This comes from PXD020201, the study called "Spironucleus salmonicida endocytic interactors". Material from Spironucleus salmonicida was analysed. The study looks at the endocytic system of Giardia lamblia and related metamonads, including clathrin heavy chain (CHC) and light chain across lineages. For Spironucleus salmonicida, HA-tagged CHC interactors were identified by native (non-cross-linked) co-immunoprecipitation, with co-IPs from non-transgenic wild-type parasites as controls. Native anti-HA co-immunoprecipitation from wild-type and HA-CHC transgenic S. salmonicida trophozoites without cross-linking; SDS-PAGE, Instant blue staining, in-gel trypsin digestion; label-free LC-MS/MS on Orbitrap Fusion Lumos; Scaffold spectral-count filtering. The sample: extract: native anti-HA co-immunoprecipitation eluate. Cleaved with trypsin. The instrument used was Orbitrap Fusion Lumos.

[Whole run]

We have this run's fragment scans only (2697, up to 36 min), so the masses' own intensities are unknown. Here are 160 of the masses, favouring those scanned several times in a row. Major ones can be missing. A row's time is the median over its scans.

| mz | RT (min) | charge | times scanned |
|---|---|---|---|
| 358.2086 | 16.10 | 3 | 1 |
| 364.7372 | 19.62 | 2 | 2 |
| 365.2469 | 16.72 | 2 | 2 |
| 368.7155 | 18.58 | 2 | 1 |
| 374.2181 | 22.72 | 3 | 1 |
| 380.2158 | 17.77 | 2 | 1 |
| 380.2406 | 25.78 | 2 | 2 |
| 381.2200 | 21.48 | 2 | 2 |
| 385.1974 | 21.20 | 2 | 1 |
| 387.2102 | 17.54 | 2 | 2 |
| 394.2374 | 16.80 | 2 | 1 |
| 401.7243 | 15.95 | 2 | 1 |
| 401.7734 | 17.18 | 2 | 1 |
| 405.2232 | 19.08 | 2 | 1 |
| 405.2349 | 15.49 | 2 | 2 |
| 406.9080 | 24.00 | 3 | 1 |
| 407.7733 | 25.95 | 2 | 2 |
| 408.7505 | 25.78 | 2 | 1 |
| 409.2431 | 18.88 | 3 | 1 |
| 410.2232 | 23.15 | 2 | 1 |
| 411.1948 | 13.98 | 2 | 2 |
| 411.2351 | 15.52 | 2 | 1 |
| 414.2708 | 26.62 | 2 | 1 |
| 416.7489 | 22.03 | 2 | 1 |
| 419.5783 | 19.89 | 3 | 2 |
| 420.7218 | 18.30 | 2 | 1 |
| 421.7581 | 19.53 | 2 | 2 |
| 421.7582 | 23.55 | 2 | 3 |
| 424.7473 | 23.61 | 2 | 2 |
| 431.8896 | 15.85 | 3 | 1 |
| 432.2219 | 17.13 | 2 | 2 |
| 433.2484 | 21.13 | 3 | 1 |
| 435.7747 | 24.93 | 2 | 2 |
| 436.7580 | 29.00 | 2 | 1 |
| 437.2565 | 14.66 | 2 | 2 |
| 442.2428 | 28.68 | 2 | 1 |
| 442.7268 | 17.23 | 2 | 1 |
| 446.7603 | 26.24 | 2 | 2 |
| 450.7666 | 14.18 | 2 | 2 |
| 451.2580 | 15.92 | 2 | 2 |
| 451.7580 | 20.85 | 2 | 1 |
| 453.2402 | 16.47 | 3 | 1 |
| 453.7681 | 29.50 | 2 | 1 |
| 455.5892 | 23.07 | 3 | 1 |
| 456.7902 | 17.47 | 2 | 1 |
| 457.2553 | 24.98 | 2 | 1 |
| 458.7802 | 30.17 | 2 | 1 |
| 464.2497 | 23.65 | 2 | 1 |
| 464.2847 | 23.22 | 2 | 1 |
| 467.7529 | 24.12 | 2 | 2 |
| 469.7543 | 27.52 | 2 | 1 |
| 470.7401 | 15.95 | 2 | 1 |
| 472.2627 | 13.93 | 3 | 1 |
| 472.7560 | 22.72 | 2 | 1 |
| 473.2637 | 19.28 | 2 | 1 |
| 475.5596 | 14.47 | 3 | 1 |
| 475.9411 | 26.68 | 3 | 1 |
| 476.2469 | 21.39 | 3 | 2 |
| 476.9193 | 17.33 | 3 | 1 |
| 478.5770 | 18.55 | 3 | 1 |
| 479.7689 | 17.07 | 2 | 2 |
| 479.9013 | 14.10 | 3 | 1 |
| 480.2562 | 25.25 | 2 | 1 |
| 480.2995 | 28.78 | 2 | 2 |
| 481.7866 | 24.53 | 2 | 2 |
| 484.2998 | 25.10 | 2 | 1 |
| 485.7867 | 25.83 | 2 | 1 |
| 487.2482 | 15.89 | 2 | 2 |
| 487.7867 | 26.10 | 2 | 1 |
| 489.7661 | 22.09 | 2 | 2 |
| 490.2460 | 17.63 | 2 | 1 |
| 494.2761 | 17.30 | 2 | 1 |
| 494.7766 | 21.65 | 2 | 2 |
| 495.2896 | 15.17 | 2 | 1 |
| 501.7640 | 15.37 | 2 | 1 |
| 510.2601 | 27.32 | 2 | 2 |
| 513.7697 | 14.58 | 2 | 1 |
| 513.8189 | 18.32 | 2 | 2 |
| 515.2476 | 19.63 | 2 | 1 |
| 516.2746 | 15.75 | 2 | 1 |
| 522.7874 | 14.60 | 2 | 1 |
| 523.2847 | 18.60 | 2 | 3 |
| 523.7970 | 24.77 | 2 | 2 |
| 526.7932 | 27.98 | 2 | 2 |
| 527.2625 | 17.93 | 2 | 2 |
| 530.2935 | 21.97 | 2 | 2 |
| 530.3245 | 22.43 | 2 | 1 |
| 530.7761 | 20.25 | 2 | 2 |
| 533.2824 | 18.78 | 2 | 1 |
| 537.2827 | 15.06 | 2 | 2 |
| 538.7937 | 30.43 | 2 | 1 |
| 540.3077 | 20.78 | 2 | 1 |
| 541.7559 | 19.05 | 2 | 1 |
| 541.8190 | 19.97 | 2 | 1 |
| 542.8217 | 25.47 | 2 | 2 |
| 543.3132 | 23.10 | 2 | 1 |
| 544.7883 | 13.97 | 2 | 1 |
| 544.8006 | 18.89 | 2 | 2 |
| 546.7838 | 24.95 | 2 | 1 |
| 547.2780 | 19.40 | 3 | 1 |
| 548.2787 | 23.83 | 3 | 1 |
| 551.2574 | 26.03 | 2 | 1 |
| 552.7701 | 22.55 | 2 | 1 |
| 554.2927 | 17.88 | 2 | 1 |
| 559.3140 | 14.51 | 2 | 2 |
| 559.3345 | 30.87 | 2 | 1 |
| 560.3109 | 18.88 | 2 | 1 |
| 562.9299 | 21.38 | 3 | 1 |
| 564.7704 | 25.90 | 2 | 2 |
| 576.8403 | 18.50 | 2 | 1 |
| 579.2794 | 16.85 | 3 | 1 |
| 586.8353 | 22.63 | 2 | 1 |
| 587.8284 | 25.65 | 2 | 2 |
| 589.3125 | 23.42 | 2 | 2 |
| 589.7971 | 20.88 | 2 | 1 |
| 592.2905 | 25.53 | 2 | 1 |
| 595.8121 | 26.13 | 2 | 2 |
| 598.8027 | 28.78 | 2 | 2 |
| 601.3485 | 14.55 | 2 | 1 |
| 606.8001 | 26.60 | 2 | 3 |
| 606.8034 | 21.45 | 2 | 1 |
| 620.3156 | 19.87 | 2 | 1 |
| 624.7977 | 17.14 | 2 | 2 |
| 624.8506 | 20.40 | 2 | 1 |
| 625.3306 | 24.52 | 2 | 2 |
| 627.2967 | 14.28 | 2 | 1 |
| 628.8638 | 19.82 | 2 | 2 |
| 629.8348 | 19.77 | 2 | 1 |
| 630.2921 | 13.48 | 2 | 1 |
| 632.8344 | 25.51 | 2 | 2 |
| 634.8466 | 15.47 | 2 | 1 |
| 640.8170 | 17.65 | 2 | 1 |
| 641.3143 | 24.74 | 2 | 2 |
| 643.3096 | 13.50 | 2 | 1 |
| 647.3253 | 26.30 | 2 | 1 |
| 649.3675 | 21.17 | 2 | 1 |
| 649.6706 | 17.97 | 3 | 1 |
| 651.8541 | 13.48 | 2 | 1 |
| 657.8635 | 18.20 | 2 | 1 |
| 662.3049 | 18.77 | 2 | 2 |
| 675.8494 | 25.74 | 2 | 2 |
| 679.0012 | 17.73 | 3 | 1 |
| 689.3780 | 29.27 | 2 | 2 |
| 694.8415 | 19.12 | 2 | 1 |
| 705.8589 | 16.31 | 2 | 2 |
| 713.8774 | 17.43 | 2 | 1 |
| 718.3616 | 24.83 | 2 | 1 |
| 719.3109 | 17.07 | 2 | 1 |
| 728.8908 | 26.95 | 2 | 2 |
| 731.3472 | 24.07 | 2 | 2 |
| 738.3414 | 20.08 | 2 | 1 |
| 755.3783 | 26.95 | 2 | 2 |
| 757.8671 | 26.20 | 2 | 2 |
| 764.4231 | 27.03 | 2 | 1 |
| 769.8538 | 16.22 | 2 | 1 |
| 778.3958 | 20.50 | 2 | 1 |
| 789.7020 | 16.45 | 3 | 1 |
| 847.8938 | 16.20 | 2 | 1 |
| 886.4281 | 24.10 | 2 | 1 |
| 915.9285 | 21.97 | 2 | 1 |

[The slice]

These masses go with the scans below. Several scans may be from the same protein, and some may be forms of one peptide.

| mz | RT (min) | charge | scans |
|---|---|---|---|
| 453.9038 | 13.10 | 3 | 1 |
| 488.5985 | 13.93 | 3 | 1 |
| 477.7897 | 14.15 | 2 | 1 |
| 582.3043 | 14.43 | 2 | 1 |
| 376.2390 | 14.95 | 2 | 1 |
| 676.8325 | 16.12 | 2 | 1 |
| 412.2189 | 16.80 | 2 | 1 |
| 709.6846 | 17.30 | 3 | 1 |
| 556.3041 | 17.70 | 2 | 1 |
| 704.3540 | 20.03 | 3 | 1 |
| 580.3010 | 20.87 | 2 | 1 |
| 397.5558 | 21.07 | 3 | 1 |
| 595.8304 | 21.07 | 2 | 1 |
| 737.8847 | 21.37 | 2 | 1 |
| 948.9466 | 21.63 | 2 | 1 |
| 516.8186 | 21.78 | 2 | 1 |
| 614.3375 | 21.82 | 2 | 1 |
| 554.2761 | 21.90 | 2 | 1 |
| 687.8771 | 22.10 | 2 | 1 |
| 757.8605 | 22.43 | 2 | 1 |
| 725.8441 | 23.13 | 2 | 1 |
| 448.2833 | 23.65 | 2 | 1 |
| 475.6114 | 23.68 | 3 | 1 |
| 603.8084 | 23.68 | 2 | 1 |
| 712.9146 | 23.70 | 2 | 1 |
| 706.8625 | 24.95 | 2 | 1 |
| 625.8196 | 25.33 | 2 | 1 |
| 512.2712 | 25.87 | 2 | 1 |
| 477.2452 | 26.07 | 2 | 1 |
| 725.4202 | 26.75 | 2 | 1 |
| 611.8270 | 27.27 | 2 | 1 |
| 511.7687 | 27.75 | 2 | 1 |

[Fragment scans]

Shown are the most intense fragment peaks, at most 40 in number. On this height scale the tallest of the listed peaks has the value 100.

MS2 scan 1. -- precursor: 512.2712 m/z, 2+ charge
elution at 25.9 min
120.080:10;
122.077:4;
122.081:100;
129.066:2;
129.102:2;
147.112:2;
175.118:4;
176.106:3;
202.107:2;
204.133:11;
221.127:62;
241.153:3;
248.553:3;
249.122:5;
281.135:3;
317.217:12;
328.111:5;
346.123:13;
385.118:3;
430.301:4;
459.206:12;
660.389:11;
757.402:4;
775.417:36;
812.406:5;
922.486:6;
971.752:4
Leading candidate: TFDTELLGK - 99%
From: Sec24 (SS50377_18796, V6LLX7)
Assigned peaks:
- y_1, 147.112
- y_2, 204.133
- y_3, 317.217
- y_4, 430.301
- y_6, 660.389
- y_7, 775.417
- y_8, 922.486
- b_2, 249.122
- y_1-18, 129.102
- y_7-18, 757.402
- a_2, 221.127
- internal DTE-18, 328.111
- internal DTE, 346.123
- internal DTEL, 459.206
- immonium F, 120.080

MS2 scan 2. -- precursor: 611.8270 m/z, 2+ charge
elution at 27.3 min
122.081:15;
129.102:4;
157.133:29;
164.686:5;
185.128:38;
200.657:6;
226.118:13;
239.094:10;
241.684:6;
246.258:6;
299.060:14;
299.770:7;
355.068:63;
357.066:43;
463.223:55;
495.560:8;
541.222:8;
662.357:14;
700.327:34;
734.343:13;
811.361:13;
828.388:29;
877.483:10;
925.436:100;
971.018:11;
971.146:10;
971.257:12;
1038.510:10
Leading candidate: AILPQYFQDK - 90%
From: DNA-directed RNA polymerase subunit beta (SS50377_15274, V6LKF2)
Assigned peaks:
- y_5, 700.327
- y_6, 828.388
- y_7, 925.436
- y_7(2+), 463.223
- b_2, 185.128
- y_1-18, 129.102
- y_6-17, 811.361
- a_2, 157.133
- internal PQ, 226.118

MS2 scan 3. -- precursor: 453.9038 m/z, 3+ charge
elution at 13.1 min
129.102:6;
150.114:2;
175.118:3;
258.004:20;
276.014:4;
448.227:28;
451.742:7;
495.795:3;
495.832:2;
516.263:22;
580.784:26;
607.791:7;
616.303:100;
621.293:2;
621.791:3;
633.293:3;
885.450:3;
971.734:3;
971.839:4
Leading candidate: KAEERLNSQER - 99%
From: Uncharacterized protein (SS50377_15577, V6LIY6)
Assigned peaks:
- y_1, 175.118
- y_5, 633.293
- y_7(2+), 451.742
- y_8(2+), 516.263
- y_9(2+), 580.784
- y_10(2+), 616.303
- y_7-17, 885.450
- y_10-17(2+), 607.791
- precursor-17(3+), 448.227

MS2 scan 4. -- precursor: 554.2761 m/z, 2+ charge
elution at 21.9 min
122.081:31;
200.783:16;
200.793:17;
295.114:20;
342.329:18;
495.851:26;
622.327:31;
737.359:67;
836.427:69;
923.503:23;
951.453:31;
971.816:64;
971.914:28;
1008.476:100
Leading candidate: VGDVDFNSVR - 99%
From: Formin homology 2 domain-containing protein (SS50377_26539, A0A9P8RWV4)
Assigned peaks:
- y_5, 622.327
- y_6, 737.359
- y_7, 836.427
- y_8, 951.453
- y_9, 1008.476

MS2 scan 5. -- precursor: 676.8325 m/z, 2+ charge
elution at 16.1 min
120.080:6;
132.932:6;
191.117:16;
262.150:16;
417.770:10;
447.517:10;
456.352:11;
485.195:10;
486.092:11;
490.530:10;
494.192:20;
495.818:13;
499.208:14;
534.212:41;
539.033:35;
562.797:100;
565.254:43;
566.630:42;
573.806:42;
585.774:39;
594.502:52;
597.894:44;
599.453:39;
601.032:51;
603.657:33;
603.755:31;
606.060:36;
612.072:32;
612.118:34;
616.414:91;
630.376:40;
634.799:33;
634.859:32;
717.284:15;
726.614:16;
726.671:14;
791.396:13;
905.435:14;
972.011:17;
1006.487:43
Leading candidate: AFQTNNSSQISR - 90%
From: Uncharacterized protein (SS50377_17121, V6LF84)
Assigned peaks:
- y_2, 262.150
- y_7, 791.396
- y_8, 905.435
- y_9, 1006.487
- a_2, 191.117
- immonium F, 120.080

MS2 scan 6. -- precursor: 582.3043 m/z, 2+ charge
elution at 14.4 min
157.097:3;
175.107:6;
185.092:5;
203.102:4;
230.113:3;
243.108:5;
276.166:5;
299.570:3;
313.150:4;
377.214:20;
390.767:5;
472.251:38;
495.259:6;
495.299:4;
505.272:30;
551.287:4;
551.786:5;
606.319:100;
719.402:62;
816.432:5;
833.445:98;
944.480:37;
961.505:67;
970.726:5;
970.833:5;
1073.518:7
Leading candidate: TTQNLTQTTR - 99%
From: Kinase (SS50377_17803, V6LDD9)
Assigned peaks:
- y_2, 276.166
- y_3, 377.214
- y_4, 505.272
- y_5, 606.319
- y_6, 719.402
- y_7, 833.445
- y_8, 961.505
- b_2, 203.102
- y_8-17, 944.480
- y_8-18(2+), 472.251
- b_2-18, 185.092
- b_3-18, 313.150
- a_2, 175.107
- internal TQ, 230.113
- internal QN, 243.108

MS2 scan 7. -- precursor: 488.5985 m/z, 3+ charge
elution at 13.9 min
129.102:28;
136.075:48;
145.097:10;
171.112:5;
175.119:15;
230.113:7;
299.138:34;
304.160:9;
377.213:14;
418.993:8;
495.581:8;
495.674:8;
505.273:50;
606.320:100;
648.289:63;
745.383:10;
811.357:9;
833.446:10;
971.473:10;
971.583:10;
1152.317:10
Relative to scan 6, the neutral mass is about 300.18 Da heavier. The peaks in common include that scan's y_3, y_4, y_5 and y_7.
Leading candidate: TAKTTQNLTQTTR - 99%
From: Kinase (SS50377_17803, V6LDD9)
Assigned peaks:
- y_1, 175.119
- y_3, 377.213
- y_4, 505.273
- y_5, 606.320
- y_7, 833.446
- b_7, 745.383
- a_2, 145.097
- internal TQ, 230.113

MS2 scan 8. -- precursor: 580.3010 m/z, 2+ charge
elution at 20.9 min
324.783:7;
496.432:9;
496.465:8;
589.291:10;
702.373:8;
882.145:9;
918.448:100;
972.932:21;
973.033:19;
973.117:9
Leading candidate: LQSELADVER - 90%
From: Uncharacterized protein (SS50377_15577, V6LIY6)
Assigned peaks:
- y_5, 589.291
- y_6, 702.373
- y_8, 918.448

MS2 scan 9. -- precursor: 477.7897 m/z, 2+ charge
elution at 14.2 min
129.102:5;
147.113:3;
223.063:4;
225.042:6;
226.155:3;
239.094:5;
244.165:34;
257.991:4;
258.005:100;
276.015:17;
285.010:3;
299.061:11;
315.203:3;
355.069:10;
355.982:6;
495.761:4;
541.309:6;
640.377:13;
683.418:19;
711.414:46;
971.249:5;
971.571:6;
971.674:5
Leading candidate: STRPVVAPK - 99%
From: Eukaryotic translation initiation factor 5B (SS50377_20125, A0A9P8LY87)
Assigned peaks:
- y_1, 147.113
- y_2, 244.165
- y_3, 315.203
- b_5, 541.309
- b_6, 640.377
- b_7, 711.414
- y_1-18, 129.102
- y_2-18, 226.155
- a_7, 683.418

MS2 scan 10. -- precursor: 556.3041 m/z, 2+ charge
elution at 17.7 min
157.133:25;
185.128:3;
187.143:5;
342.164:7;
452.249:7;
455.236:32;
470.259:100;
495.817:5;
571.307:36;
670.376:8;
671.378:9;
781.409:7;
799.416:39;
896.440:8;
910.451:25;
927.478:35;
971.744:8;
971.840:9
Leading candidate: AIQEVTPPEK - 99%
From: Uncharacterized protein (SS50377_15577, V6LIY6)
Assigned peaks:
- y_4, 470.259
- y_5, 571.307
- y_6, 670.376
- y_7, 799.416
- y_8, 927.478
- b_2, 185.128
- y_4-18, 452.249
- y_7-18, 781.409
- y_8-17, 910.451
- y_8-18(2+), 455.236
- a_2, 157.133

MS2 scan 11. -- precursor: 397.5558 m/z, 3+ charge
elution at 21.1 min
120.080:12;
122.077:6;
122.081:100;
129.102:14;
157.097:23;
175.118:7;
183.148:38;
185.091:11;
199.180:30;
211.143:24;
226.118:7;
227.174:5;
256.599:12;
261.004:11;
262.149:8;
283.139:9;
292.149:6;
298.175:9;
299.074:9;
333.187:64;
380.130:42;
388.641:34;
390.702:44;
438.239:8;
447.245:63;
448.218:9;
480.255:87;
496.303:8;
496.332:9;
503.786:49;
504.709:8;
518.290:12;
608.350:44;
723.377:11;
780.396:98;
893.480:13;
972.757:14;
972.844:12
Leading candidate: SPIIGDKFASR - 99%
From: DNA-directed RNA polymerase subunit beta (SS50377_15274, V6LKF2)
Assigned peaks:
- y_1, 175.118
- y_2, 262.149
- y_3, 333.187
- y_4, 480.255
- y_5, 608.350
- y_6, 723.377
- y_7, 780.396
- y_7(2+), 390.702
- y_8, 893.480
- y_8(2+), 447.245
- y_9(2+), 503.786
- b_2, 185.091
- b_3, 298.175
- y_8-18(2+), 438.239
- a_2, 157.097
- internal PI-28, 183.148
- internal II-28, 199.180
- internal PI, 211.143
- internal II, 227.174
- internal GDKF, 448.218
- immonium F, 120.080

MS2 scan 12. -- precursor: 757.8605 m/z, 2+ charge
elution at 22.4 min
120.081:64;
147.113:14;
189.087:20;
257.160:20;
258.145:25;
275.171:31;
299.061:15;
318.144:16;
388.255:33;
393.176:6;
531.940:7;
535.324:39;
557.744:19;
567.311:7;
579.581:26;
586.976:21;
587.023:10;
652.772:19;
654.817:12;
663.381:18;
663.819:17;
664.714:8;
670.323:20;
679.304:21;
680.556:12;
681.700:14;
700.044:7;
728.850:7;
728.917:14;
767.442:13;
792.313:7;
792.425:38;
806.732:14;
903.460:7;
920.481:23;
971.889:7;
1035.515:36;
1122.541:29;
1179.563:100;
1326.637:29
Leading candidate: STFGSDQEQFIQK - 99%
From: Uncharacterized protein (SS50377_15577, V6LIY6)
Assigned peaks:
- y_1, 147.113
- y_2, 275.171
- y_3, 388.255
- y_4, 535.324
- y_5, 663.381
- y_6, 792.425
- y_7, 920.481
- y_8, 1035.515
- y_9, 1122.541
- y_10, 1179.563
- y_11, 1326.637
- y_11(2+), 663.819
- b_2, 189.087
- b_4, 393.176
- y_2-18, 257.160
- y_2-17, 258.145
- y_7-17, 903.460
- y_11-18(2+), 654.817
- b_3-18, 318.144
- immonium F, 120.081

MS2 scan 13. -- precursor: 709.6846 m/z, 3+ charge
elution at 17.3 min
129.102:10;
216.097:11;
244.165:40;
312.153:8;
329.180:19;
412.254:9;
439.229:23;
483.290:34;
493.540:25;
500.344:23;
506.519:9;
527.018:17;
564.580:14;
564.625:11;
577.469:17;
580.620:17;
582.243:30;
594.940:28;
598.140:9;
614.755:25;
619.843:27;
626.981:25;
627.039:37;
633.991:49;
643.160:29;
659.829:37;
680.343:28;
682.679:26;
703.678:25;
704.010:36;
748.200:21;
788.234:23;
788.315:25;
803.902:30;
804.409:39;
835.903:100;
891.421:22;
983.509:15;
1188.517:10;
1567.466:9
Leading candidate: QSLQPSNM(ox)EIKQEDAPAPK - 90%
From: Kinase (SS50377_17803, V6LDD9)
Assigned peaks:
- y_2, 244.165
- y_4, 412.254
- y_5, 483.290
- y_9, 983.509
- y_15(2+), 835.903
- b_2, 216.097
- b_3, 329.180
- y_1-18, 129.102
- y_15-64(2+), 803.902
- y_16-17(2+), 891.421
- b_3-17, 312.153
- b_4-18, 439.229
- precursor-18(3+), 703.678
- precursor-17(3+), 704.010
- y_15-64(2+) isotope, 804.409

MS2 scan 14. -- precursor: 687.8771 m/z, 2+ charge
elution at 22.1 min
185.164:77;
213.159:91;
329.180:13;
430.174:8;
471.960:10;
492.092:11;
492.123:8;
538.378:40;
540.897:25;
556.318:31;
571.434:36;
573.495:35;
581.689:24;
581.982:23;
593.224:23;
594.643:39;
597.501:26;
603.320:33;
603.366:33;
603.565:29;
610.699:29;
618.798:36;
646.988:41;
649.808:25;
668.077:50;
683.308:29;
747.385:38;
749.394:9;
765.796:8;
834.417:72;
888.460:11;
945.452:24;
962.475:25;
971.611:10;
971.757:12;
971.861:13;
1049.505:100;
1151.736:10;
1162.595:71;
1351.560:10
Leading candidate: VLLSQSGTEIEAK - 90%
From: Uncharacterized protein (SS50377_17121, V6LF84)
Assigned peaks:
- y_7, 747.385
- y_8, 834.417
- y_9, 962.475
- y_10, 1049.505
- y_11, 1162.595
- b_2, 213.159
- y_3-18, 329.180
- y_9-17, 945.452
- a_2, 185.164

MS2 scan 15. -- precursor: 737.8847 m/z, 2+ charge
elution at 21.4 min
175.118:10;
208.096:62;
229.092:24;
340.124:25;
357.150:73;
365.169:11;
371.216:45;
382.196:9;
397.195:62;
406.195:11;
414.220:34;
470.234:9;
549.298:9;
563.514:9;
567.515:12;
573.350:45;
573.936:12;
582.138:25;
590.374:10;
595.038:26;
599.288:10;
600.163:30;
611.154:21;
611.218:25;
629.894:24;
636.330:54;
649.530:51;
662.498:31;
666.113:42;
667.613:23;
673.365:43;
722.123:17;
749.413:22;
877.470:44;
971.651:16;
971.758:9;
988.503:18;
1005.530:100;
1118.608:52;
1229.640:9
Leading candidate: NNQIQQLSTSVSR - 99%
From: Kinase (SS50377_17803, V6LDD9)
Assigned peaks:
- y_1, 175.118
- y_5, 549.298
- y_6, 636.330
- y_7, 749.413
- y_8, 877.470
- y_9, 1005.530
- y_10, 1118.608
- b_2, 229.092
- b_3, 357.150
- b_4, 470.234
- y_9-17, 988.503
- y_11-17, 1229.640
- b_3-17, 340.124

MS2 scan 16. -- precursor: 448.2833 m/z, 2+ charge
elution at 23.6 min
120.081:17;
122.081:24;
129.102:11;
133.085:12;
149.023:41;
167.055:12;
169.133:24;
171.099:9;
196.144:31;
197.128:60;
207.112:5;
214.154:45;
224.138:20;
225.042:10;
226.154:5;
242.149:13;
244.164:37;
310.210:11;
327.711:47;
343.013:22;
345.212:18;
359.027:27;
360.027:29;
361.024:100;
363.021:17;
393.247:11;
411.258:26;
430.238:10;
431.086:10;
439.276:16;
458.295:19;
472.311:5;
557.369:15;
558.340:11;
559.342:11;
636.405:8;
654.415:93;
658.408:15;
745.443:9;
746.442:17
Leading candidate: QLPVITPK - 99%
From: Uncharacterized protein (SS50377_17121, V6LF84)
Assigned peaks:
- y_2, 244.164
- y_3, 345.212
- y_4, 458.295
- y_6, 654.415
- y_6(2+), 327.711
- b_2, 242.149
- y_1-18, 129.102
- y_2-18, 226.154
- y_6-18, 636.405
- b_2-18, 224.138
- a_2, 214.154
- precursor-18(2+), 439.276
- internal LPV, 310.210
- internal PVIT, 411.258

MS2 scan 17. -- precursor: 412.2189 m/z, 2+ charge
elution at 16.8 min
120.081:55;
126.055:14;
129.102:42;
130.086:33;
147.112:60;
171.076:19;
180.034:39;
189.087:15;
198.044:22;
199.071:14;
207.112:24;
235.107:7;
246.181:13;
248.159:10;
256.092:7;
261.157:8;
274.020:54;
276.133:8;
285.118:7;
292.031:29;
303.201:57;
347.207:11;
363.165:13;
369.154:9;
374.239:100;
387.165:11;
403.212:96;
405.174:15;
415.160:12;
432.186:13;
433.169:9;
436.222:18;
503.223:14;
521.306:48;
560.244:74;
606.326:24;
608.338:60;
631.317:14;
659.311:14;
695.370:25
Leading candidate: QSSFAGVK - 99%
From: DNA-directed RNA polymerase subunit beta (SS50377_15274, V6LKF2)
Assigned peaks:
- y_1, 147.112
- y_2, 246.181
- y_3, 303.201
- y_4, 374.239
- y_5, 521.306
- y_5(2+), 261.157
- y_6, 608.338
- y_7, 695.370
- y_1-18, 129.102
- y_1-17, 130.086
- b_2-17, 199.071
- b_3-18, 285.118
- b_4-18, 432.186
- b_4-17, 433.169
- b_5-18, 503.223
- b_6-18, 560.244
- b_7-18, 659.311
- precursor-18(2+), 403.212
- internal SF-28, 207.112
- internal SF, 235.107
- internal FAG, 276.133
- internal SFAG, 363.165
- immonium F, 120.081

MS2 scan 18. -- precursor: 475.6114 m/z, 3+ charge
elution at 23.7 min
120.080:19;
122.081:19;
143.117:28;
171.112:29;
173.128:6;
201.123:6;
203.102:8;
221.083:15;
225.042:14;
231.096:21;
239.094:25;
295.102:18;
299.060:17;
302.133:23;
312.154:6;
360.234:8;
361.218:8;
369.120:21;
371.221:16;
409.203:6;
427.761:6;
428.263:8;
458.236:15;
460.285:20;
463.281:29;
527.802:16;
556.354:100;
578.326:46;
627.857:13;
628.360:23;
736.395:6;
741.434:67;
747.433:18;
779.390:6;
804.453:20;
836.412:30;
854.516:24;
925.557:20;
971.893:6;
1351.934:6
Leading candidate: GLVTEALGQPVKGR - 99%
From: DNA-directed RNA polymerase subunit beta (SS50377_15274, V6LKF2)
Assigned peaks:
- y_3, 360.234
- y_5, 556.354
- y_7, 741.434
- y_7(2+), 371.221
- y_8, 854.516
- y_8(2+), 427.761
- y_9, 925.557
- y_9(2+), 463.281
- y_10(2+), 527.802
- y_11(2+), 578.326
- y_12(2+), 627.857
- b_2, 171.112
- a_2, 143.117
- internal VT-28, 173.128
- internal VT, 201.123
- internal TE-28, 203.102
- internal TE, 231.096
- internal TEA, 302.133

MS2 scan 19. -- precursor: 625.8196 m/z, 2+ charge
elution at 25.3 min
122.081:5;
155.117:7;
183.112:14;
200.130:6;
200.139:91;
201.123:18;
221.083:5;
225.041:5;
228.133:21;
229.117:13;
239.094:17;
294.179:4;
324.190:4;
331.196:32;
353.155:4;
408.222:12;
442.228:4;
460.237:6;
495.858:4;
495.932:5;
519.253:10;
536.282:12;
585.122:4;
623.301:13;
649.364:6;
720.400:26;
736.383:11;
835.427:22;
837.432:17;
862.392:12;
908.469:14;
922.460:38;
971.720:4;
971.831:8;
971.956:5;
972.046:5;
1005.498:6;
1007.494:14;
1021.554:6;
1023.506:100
Leading candidate: NITSDALQNFK - 99%
From: Kinase (SS50377_17803, V6LDD9)
Assigned peaks:
- y_2, 294.179
- y_3, 408.222
- y_4, 536.282
- y_5, 649.364
- y_6, 720.400
- y_7, 835.427
- y_8, 922.460
- y_9, 1023.506
- b_2, 228.133
- y_4-17, 519.253
- y_9-18, 1005.498
- a_2, 200.139

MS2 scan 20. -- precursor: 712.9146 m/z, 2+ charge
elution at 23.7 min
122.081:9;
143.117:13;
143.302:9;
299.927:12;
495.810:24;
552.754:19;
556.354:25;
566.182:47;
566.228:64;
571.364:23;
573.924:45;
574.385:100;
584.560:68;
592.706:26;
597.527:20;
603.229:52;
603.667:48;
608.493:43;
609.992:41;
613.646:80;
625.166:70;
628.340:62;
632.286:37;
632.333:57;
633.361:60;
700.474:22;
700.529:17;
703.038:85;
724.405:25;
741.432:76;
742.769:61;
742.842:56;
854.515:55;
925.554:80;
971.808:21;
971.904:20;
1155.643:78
The same neutral mass as scan 18, at another charge and at about the same time. Shared peaks include that scan's y_5, y_7, y_8 and y_9.
Leading candidate: GLVTEALGQPVKGR - 90%
From: DNA-directed RNA polymerase subunit beta (SS50377_15274, V6LKF2)
Assigned peaks:
- y_5, 556.354
- y_7, 741.432
- y_8, 854.515
- y_9, 925.554
- y_11, 1155.643
- y_7-17, 724.405
- a_2, 143.117

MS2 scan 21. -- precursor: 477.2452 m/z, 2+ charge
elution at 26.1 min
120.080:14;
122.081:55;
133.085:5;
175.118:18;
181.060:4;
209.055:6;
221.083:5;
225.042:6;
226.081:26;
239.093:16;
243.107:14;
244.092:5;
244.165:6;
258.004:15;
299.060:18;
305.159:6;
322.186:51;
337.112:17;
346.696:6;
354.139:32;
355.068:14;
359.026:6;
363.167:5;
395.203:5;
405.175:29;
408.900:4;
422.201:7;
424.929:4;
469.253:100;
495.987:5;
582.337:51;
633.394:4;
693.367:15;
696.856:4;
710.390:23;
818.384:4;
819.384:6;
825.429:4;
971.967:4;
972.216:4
Leading candidate: ENQLFFR - 99%
From: Kinase (SS50377_17803, V6LDD9)
Assigned peaks:
- y_1, 175.118
- y_2, 322.186
- y_3, 469.253
- y_4, 582.337
- y_5, 710.390
- b_2, 244.092
- y_2-17, 305.159
- y_5-17, 693.367
- b_2-18, 226.081
- b_3-18, 354.139
- internal NQ, 243.107
- immonium F, 120.080

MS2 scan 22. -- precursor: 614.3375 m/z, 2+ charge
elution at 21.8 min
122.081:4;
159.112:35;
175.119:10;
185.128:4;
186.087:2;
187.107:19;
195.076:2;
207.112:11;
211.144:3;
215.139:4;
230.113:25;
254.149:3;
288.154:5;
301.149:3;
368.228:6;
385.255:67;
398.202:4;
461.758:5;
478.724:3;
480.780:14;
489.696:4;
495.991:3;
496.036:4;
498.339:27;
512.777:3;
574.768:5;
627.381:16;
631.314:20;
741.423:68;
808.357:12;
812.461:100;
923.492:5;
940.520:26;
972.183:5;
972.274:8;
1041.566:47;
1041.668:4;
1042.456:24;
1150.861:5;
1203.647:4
Leading candidate: SVTQANEIPIR - 99%
From: Sec24 (SS50377_18796, V6LLX7)
Assigned peaks:
- y_1, 175.119
- y_3, 385.255
- y_4, 498.339
- y_5, 627.381
- y_6, 741.423
- y_7, 812.461
- y_8, 940.520
- y_9, 1041.566
- b_2, 187.107
- b_3, 288.154
- y_3-17, 368.228
- y_8-17, 923.492
- y_8-18(2+), 461.758
- y_9-17(2+), 512.777
- b_4-18, 398.202
- a_2, 159.112
- internal AN, 186.087
- internal IP, 211.144
- internal TQ, 230.113
- internal TQA, 301.149

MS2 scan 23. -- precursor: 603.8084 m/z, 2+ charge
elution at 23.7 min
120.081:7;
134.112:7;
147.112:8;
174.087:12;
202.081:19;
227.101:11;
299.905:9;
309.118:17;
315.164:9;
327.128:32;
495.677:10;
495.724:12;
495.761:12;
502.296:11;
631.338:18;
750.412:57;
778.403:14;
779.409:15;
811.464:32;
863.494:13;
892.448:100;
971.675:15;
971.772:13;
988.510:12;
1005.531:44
Leading candidate: NSLNFENLQK - 99%
From: Uncharacterized protein (SS50377_17121, V6LF84)
Assigned peaks:
- y_1, 147.112
- y_4, 502.296
- y_5, 631.338
- y_6, 778.403
- y_7, 892.448
- y_8, 1005.531
- b_2, 202.081
- b_3, 315.164
- y_8-17, 988.510
- a_2, 174.087
- immonium F, 120.081

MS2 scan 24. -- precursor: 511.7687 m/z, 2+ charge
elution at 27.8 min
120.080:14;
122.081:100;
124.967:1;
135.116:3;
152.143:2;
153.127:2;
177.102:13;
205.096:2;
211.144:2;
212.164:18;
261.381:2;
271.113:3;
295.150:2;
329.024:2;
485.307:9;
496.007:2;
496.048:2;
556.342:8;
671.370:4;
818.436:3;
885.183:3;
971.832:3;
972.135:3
Leading candidate: GFFDAPLQK - 99%
From: Uncharacterized protein (SS50377_15577, V6LIY6)
Assigned peaks:
- y_4, 485.307
- y_5, 556.342
- y_6, 671.370
- y_7, 818.436
- b_2, 205.096
- a_2, 177.102
- immonium F, 120.080

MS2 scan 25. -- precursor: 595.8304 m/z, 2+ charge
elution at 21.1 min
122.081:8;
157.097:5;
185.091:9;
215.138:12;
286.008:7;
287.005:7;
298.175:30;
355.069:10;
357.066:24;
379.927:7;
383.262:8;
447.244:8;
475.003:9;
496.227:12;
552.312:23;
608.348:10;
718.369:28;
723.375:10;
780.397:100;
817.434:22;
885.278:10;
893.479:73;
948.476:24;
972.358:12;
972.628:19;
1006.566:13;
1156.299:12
The same neutral mass as scan 11, in a different charge state and at about the same time. Recurring here: scan 11's b_2, b_3, y_5, y_6, y_7, y_8 and y_8(2+).
Leading candidate: SPIIGDKFASR - 99%
From: DNA-directed RNA polymerase subunit beta (SS50377_15274, V6LKF2)
Assigned peaks:
- y_5, 608.348
- y_6, 723.375
- y_7, 780.397
- y_8, 893.479
- y_8(2+), 447.244
- y_9, 1006.566
- y_10(2+), 552.312
- b_2, 185.091
- b_3, 298.175
- a_2, 157.097

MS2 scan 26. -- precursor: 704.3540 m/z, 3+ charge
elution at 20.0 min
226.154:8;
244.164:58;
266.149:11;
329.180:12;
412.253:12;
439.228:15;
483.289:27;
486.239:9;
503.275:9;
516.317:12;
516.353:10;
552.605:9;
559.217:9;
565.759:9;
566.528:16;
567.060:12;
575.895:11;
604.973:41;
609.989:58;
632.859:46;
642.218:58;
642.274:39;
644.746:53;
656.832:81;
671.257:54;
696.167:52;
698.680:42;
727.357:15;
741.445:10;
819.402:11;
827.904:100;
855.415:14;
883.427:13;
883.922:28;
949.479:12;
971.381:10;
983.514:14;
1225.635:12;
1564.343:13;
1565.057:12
Compared with scan 13, the neutral mass is about 15.99 Da lighter. The peaks in common include that scan's b_3, y_2, y_4, y_5 and y_9. Moved by the same mass, divided by the ion's charge: that scan's y_15(2+) to 827.904.
Leading candidate: QSLQPSNMEIKQEDAPAPK - 99%
From: Kinase (SS50377_17803, V6LDD9)
Assigned peaks:
- y_2, 244.164
- y_4, 412.253
- y_5, 483.289
- y_7, 727.357
- y_8, 855.415
- y_9, 983.514
- y_11, 1225.635
- y_15(2+), 827.904
- b_3, 329.180
- y_2-18, 226.154
- y_16-17(2+), 883.427
- b_4-18, 439.228
- precursor-17(3+), 698.680
- internal PAP, 266.149
- internal PSNME, 559.217

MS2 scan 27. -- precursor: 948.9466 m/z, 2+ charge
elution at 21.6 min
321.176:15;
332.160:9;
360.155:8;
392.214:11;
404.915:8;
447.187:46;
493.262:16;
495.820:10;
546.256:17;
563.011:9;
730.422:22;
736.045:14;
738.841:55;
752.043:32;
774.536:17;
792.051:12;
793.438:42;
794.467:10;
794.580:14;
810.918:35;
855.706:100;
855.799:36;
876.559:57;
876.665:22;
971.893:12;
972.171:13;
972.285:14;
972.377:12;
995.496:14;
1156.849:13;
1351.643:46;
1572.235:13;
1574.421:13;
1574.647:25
Leading candidate: SPFDVGGNQTTNSVTASSK - 90%
From: Uncharacterized protein (SS50377_15577, V6LIY6)
Assigned peaks:
- y_3, 321.176
- y_4, 392.214
- y_5, 493.262
- y_10, 995.496
- y_14, 1351.643
- b_3, 332.160
- b_4, 447.187
- b_5, 546.256
- internal PFD, 360.155

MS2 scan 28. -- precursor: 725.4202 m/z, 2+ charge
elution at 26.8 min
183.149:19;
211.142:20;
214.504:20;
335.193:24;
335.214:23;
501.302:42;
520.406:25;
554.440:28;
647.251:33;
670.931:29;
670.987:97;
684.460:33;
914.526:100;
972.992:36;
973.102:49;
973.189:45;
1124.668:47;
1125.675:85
Leading candidate: EPVPISAAAIGPVTK - 60%; else another sequence or form - 40%
From: Eukaryotic translation initiation factor 5B (SS50377_20125, A0A9P8LY87), if the peptide is right
Assigned peaks:
- y_5, 501.302
- y_10, 914.526
- y_12, 1124.668

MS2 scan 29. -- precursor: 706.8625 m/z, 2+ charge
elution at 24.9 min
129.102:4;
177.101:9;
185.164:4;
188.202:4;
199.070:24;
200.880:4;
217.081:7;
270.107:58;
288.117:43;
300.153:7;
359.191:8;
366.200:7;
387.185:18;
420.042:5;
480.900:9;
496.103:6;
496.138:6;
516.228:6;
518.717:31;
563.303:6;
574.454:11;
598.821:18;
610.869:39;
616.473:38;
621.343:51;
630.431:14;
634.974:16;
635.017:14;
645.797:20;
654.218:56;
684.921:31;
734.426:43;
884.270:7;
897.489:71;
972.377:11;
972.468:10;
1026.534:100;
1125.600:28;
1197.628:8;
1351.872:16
Leading candidate: DTAVEYIGKNFR - 99%
From: DNA-directed RNA polymerase subunit beta (SS50377_15274, V6LKF2)
Assigned peaks:
- y_5, 621.343
- y_6, 734.426
- y_7, 897.489
- y_8, 1026.534
- y_9, 1125.600
- y_9(2+), 563.303
- y_10(2+), 598.821
- b_2, 217.081
- b_3, 288.117
- b_4, 387.185
- b_5, 516.228
- b_2-18, 199.070
- b_3-18, 270.107
- a_4, 359.191
- internal AVE, 300.153

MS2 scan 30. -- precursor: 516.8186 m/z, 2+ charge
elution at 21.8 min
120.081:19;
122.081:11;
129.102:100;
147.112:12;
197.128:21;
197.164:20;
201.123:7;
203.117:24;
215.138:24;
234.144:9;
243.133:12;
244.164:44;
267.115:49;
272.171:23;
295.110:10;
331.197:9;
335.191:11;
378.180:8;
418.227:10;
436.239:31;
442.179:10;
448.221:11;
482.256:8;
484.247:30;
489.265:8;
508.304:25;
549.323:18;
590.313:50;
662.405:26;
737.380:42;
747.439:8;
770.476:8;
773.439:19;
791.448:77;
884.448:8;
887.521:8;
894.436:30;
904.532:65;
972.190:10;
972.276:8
Leading candidate: KLELLTTSK - 99%
From: Kinase (SS50377_17803, V6LDD9)
Assigned peaks:
- y_1, 147.112
- y_2, 234.144
- y_3, 335.191
- y_4, 436.239
- y_5, 549.323
- y_6, 662.405
- y_7, 791.448
- y_8, 904.532
- y_1-18, 129.102
- y_4-18, 418.227
- y_7-18, 773.439
- precursor-17(2+), 508.304

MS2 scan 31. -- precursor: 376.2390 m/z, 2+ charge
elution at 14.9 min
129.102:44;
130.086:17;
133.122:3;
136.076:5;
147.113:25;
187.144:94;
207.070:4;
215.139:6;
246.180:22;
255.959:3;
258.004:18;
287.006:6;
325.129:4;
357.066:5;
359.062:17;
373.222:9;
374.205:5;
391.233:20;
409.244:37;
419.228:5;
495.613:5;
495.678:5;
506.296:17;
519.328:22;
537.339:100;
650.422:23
Leading candidate: no confident match

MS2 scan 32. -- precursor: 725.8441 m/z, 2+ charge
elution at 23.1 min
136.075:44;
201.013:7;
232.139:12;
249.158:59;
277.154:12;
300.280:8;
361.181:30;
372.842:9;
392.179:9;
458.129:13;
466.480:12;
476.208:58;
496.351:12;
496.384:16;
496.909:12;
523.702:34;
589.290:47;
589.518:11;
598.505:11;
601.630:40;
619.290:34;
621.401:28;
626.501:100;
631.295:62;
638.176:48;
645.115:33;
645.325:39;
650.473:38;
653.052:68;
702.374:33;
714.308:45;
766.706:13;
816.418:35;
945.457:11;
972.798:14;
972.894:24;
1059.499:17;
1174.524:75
Leading candidate: LYDNENLIDEGR - 99%
From: Uncharacterized protein (SS50377_13913, V6LYN4)
Assigned peaks:
- y_2, 232.139
- y_3, 361.181
- y_4, 476.208
- y_5, 589.290
- y_6, 702.374
- y_7, 816.418
- y_8, 945.457
- y_9, 1059.499
- y_10, 1174.524
- b_2, 277.154
- b_3, 392.179
- a_2, 249.158
- immonium Y, 136.075

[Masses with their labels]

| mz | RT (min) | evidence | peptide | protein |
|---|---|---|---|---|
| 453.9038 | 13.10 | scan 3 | KAEERLNSQER | Uncharacterized protein (V6LIY6) |
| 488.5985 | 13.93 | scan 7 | TAKTTQNLTQTTR | Kinase (V6LDD9) |
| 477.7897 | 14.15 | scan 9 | STRPVVAPK | Eukaryotic translation initiation factor 5B (A0A9P8LY87) |
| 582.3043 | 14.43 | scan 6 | TTQNLTQTTR | Kinase (V6LDD9) |
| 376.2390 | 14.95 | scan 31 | unknown | - |
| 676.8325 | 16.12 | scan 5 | AFQTNNSSQISR | Uncharacterized protein (V6LF84) |
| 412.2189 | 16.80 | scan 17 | QSSFAGVK | DNA-directed RNA polymerase subunit beta (V6LKF2) |
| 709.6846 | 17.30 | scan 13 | QSLQPSNM(ox)EIKQEDAPAPK | Kinase (V6LDD9) |
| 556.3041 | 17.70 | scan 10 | AIQEVTPPEK | Uncharacterized protein (V6LIY6) |
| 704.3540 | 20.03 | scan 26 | QSLQPSNMEIKQEDAPAPK | Kinase (V6LDD9) |
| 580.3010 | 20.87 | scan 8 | LQSELADVER | Uncharacterized protein (V6LIY6) |
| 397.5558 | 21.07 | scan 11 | SPIIGDKFASR | DNA-directed RNA polymerase subunit beta (V6LKF2) |
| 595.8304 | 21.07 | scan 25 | SPIIGDKFASR | DNA-directed RNA polymerase subunit beta (V6LKF2) |
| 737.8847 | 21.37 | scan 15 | NNQIQQLSTSVSR | Kinase (V6LDD9) |
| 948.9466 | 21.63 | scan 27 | SPFDVGGNQTTNSVTASSK | Uncharacterized protein (V6LIY6) |
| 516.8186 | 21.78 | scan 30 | KLELLTTSK | Kinase (V6LDD9) |
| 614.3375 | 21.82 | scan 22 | SVTQANEIPIR | Sec24 (V6LLX7) |
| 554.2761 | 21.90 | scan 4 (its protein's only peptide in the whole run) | VGDVDFNSVR | Formin homology 2 domain-containing protein (A0A9P8RWV4) (rests on one peptide) |
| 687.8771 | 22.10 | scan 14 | VLLSQSGTEIEAK | Uncharacterized protein (V6LF84) |
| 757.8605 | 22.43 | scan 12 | STFGSDQEQFIQK | Uncharacterized protein (V6LIY6) |
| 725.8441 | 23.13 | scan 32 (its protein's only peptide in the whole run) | LYDNENLIDEGR | Uncharacterized protein (V6LYN4) (rests on one peptide) |
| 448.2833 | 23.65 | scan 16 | QLPVITPK | Uncharacterized protein (V6LF84) |
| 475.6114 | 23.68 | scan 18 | GLVTEALGQPVKGR | DNA-directed RNA polymerase subunit beta (V6LKF2) |
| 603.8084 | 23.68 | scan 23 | NSLNFENLQK | Uncharacterized protein (V6LF84) |
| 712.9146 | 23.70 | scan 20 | GLVTEALGQPVKGR | DNA-directed RNA polymerase subunit beta (V6LKF2) |
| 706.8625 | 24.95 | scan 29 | DTAVEYIGKNFR | DNA-directed RNA polymerase subunit beta (V6LKF2) |
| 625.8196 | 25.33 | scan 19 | NITSDALQNFK | Kinase (V6LDD9) |
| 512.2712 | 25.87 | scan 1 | TFDTELLGK | Sec24 (V6LLX7) |
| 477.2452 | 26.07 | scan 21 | ENQLFFR | Kinase (V6LDD9) |
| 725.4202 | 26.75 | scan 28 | EPVPISAAAIGPVTK (uncertain) | Eukaryotic translation initiation factor 5B (A0A9P8LY87), if the peptide is right |
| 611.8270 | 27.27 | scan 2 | AILPQYFQDK | DNA-directed RNA polymerase subunit beta (V6LKF2) |
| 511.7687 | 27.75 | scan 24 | GFFDAPLQK | Uncharacterized protein (V6LIY6) |

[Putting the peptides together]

- Scans 1 and 22: 2 peptides of Sec24 (SS50377_18796, V6LLX7). These scans cover residues 72-82 and 201-209 of its 938 residues.
- Scans 2, 11, 17, 18, 20, 25 and 29: 5 peptides of DNA-directed RNA polymerase subunit beta (SS50377_15274, V6LKF2). These scans cover residues 295-316, 423-430, 872-882 and 1013-1026 of its 1115 residues.
- Scans 3, 8, 10, 12, 24 and 27: 6 peptides of Uncharacterized protein (SS50377_15577, V6LIY6). These scans cover residues 249-257, 326-338, 664-674, 683-692, 1027-1036 and 1192-1210 of its 1238 residues.
- Scans 5, 14, 16 and 23: 4 peptides of Uncharacterized protein (SS50377_17121, V6LF84). These scans cover residues 478-487, 575-586, 619-631 and 1089-1096 of its 1873 residues.
- Scans 6, 7, 13, 15, 19, 21, 26 and 30: 7 peptides of Kinase (SS50377_17803, V6LDD9). These scans cover residues 143-151, 424-436, 524-542, 619-642 and 792-798 of its 1079 residues.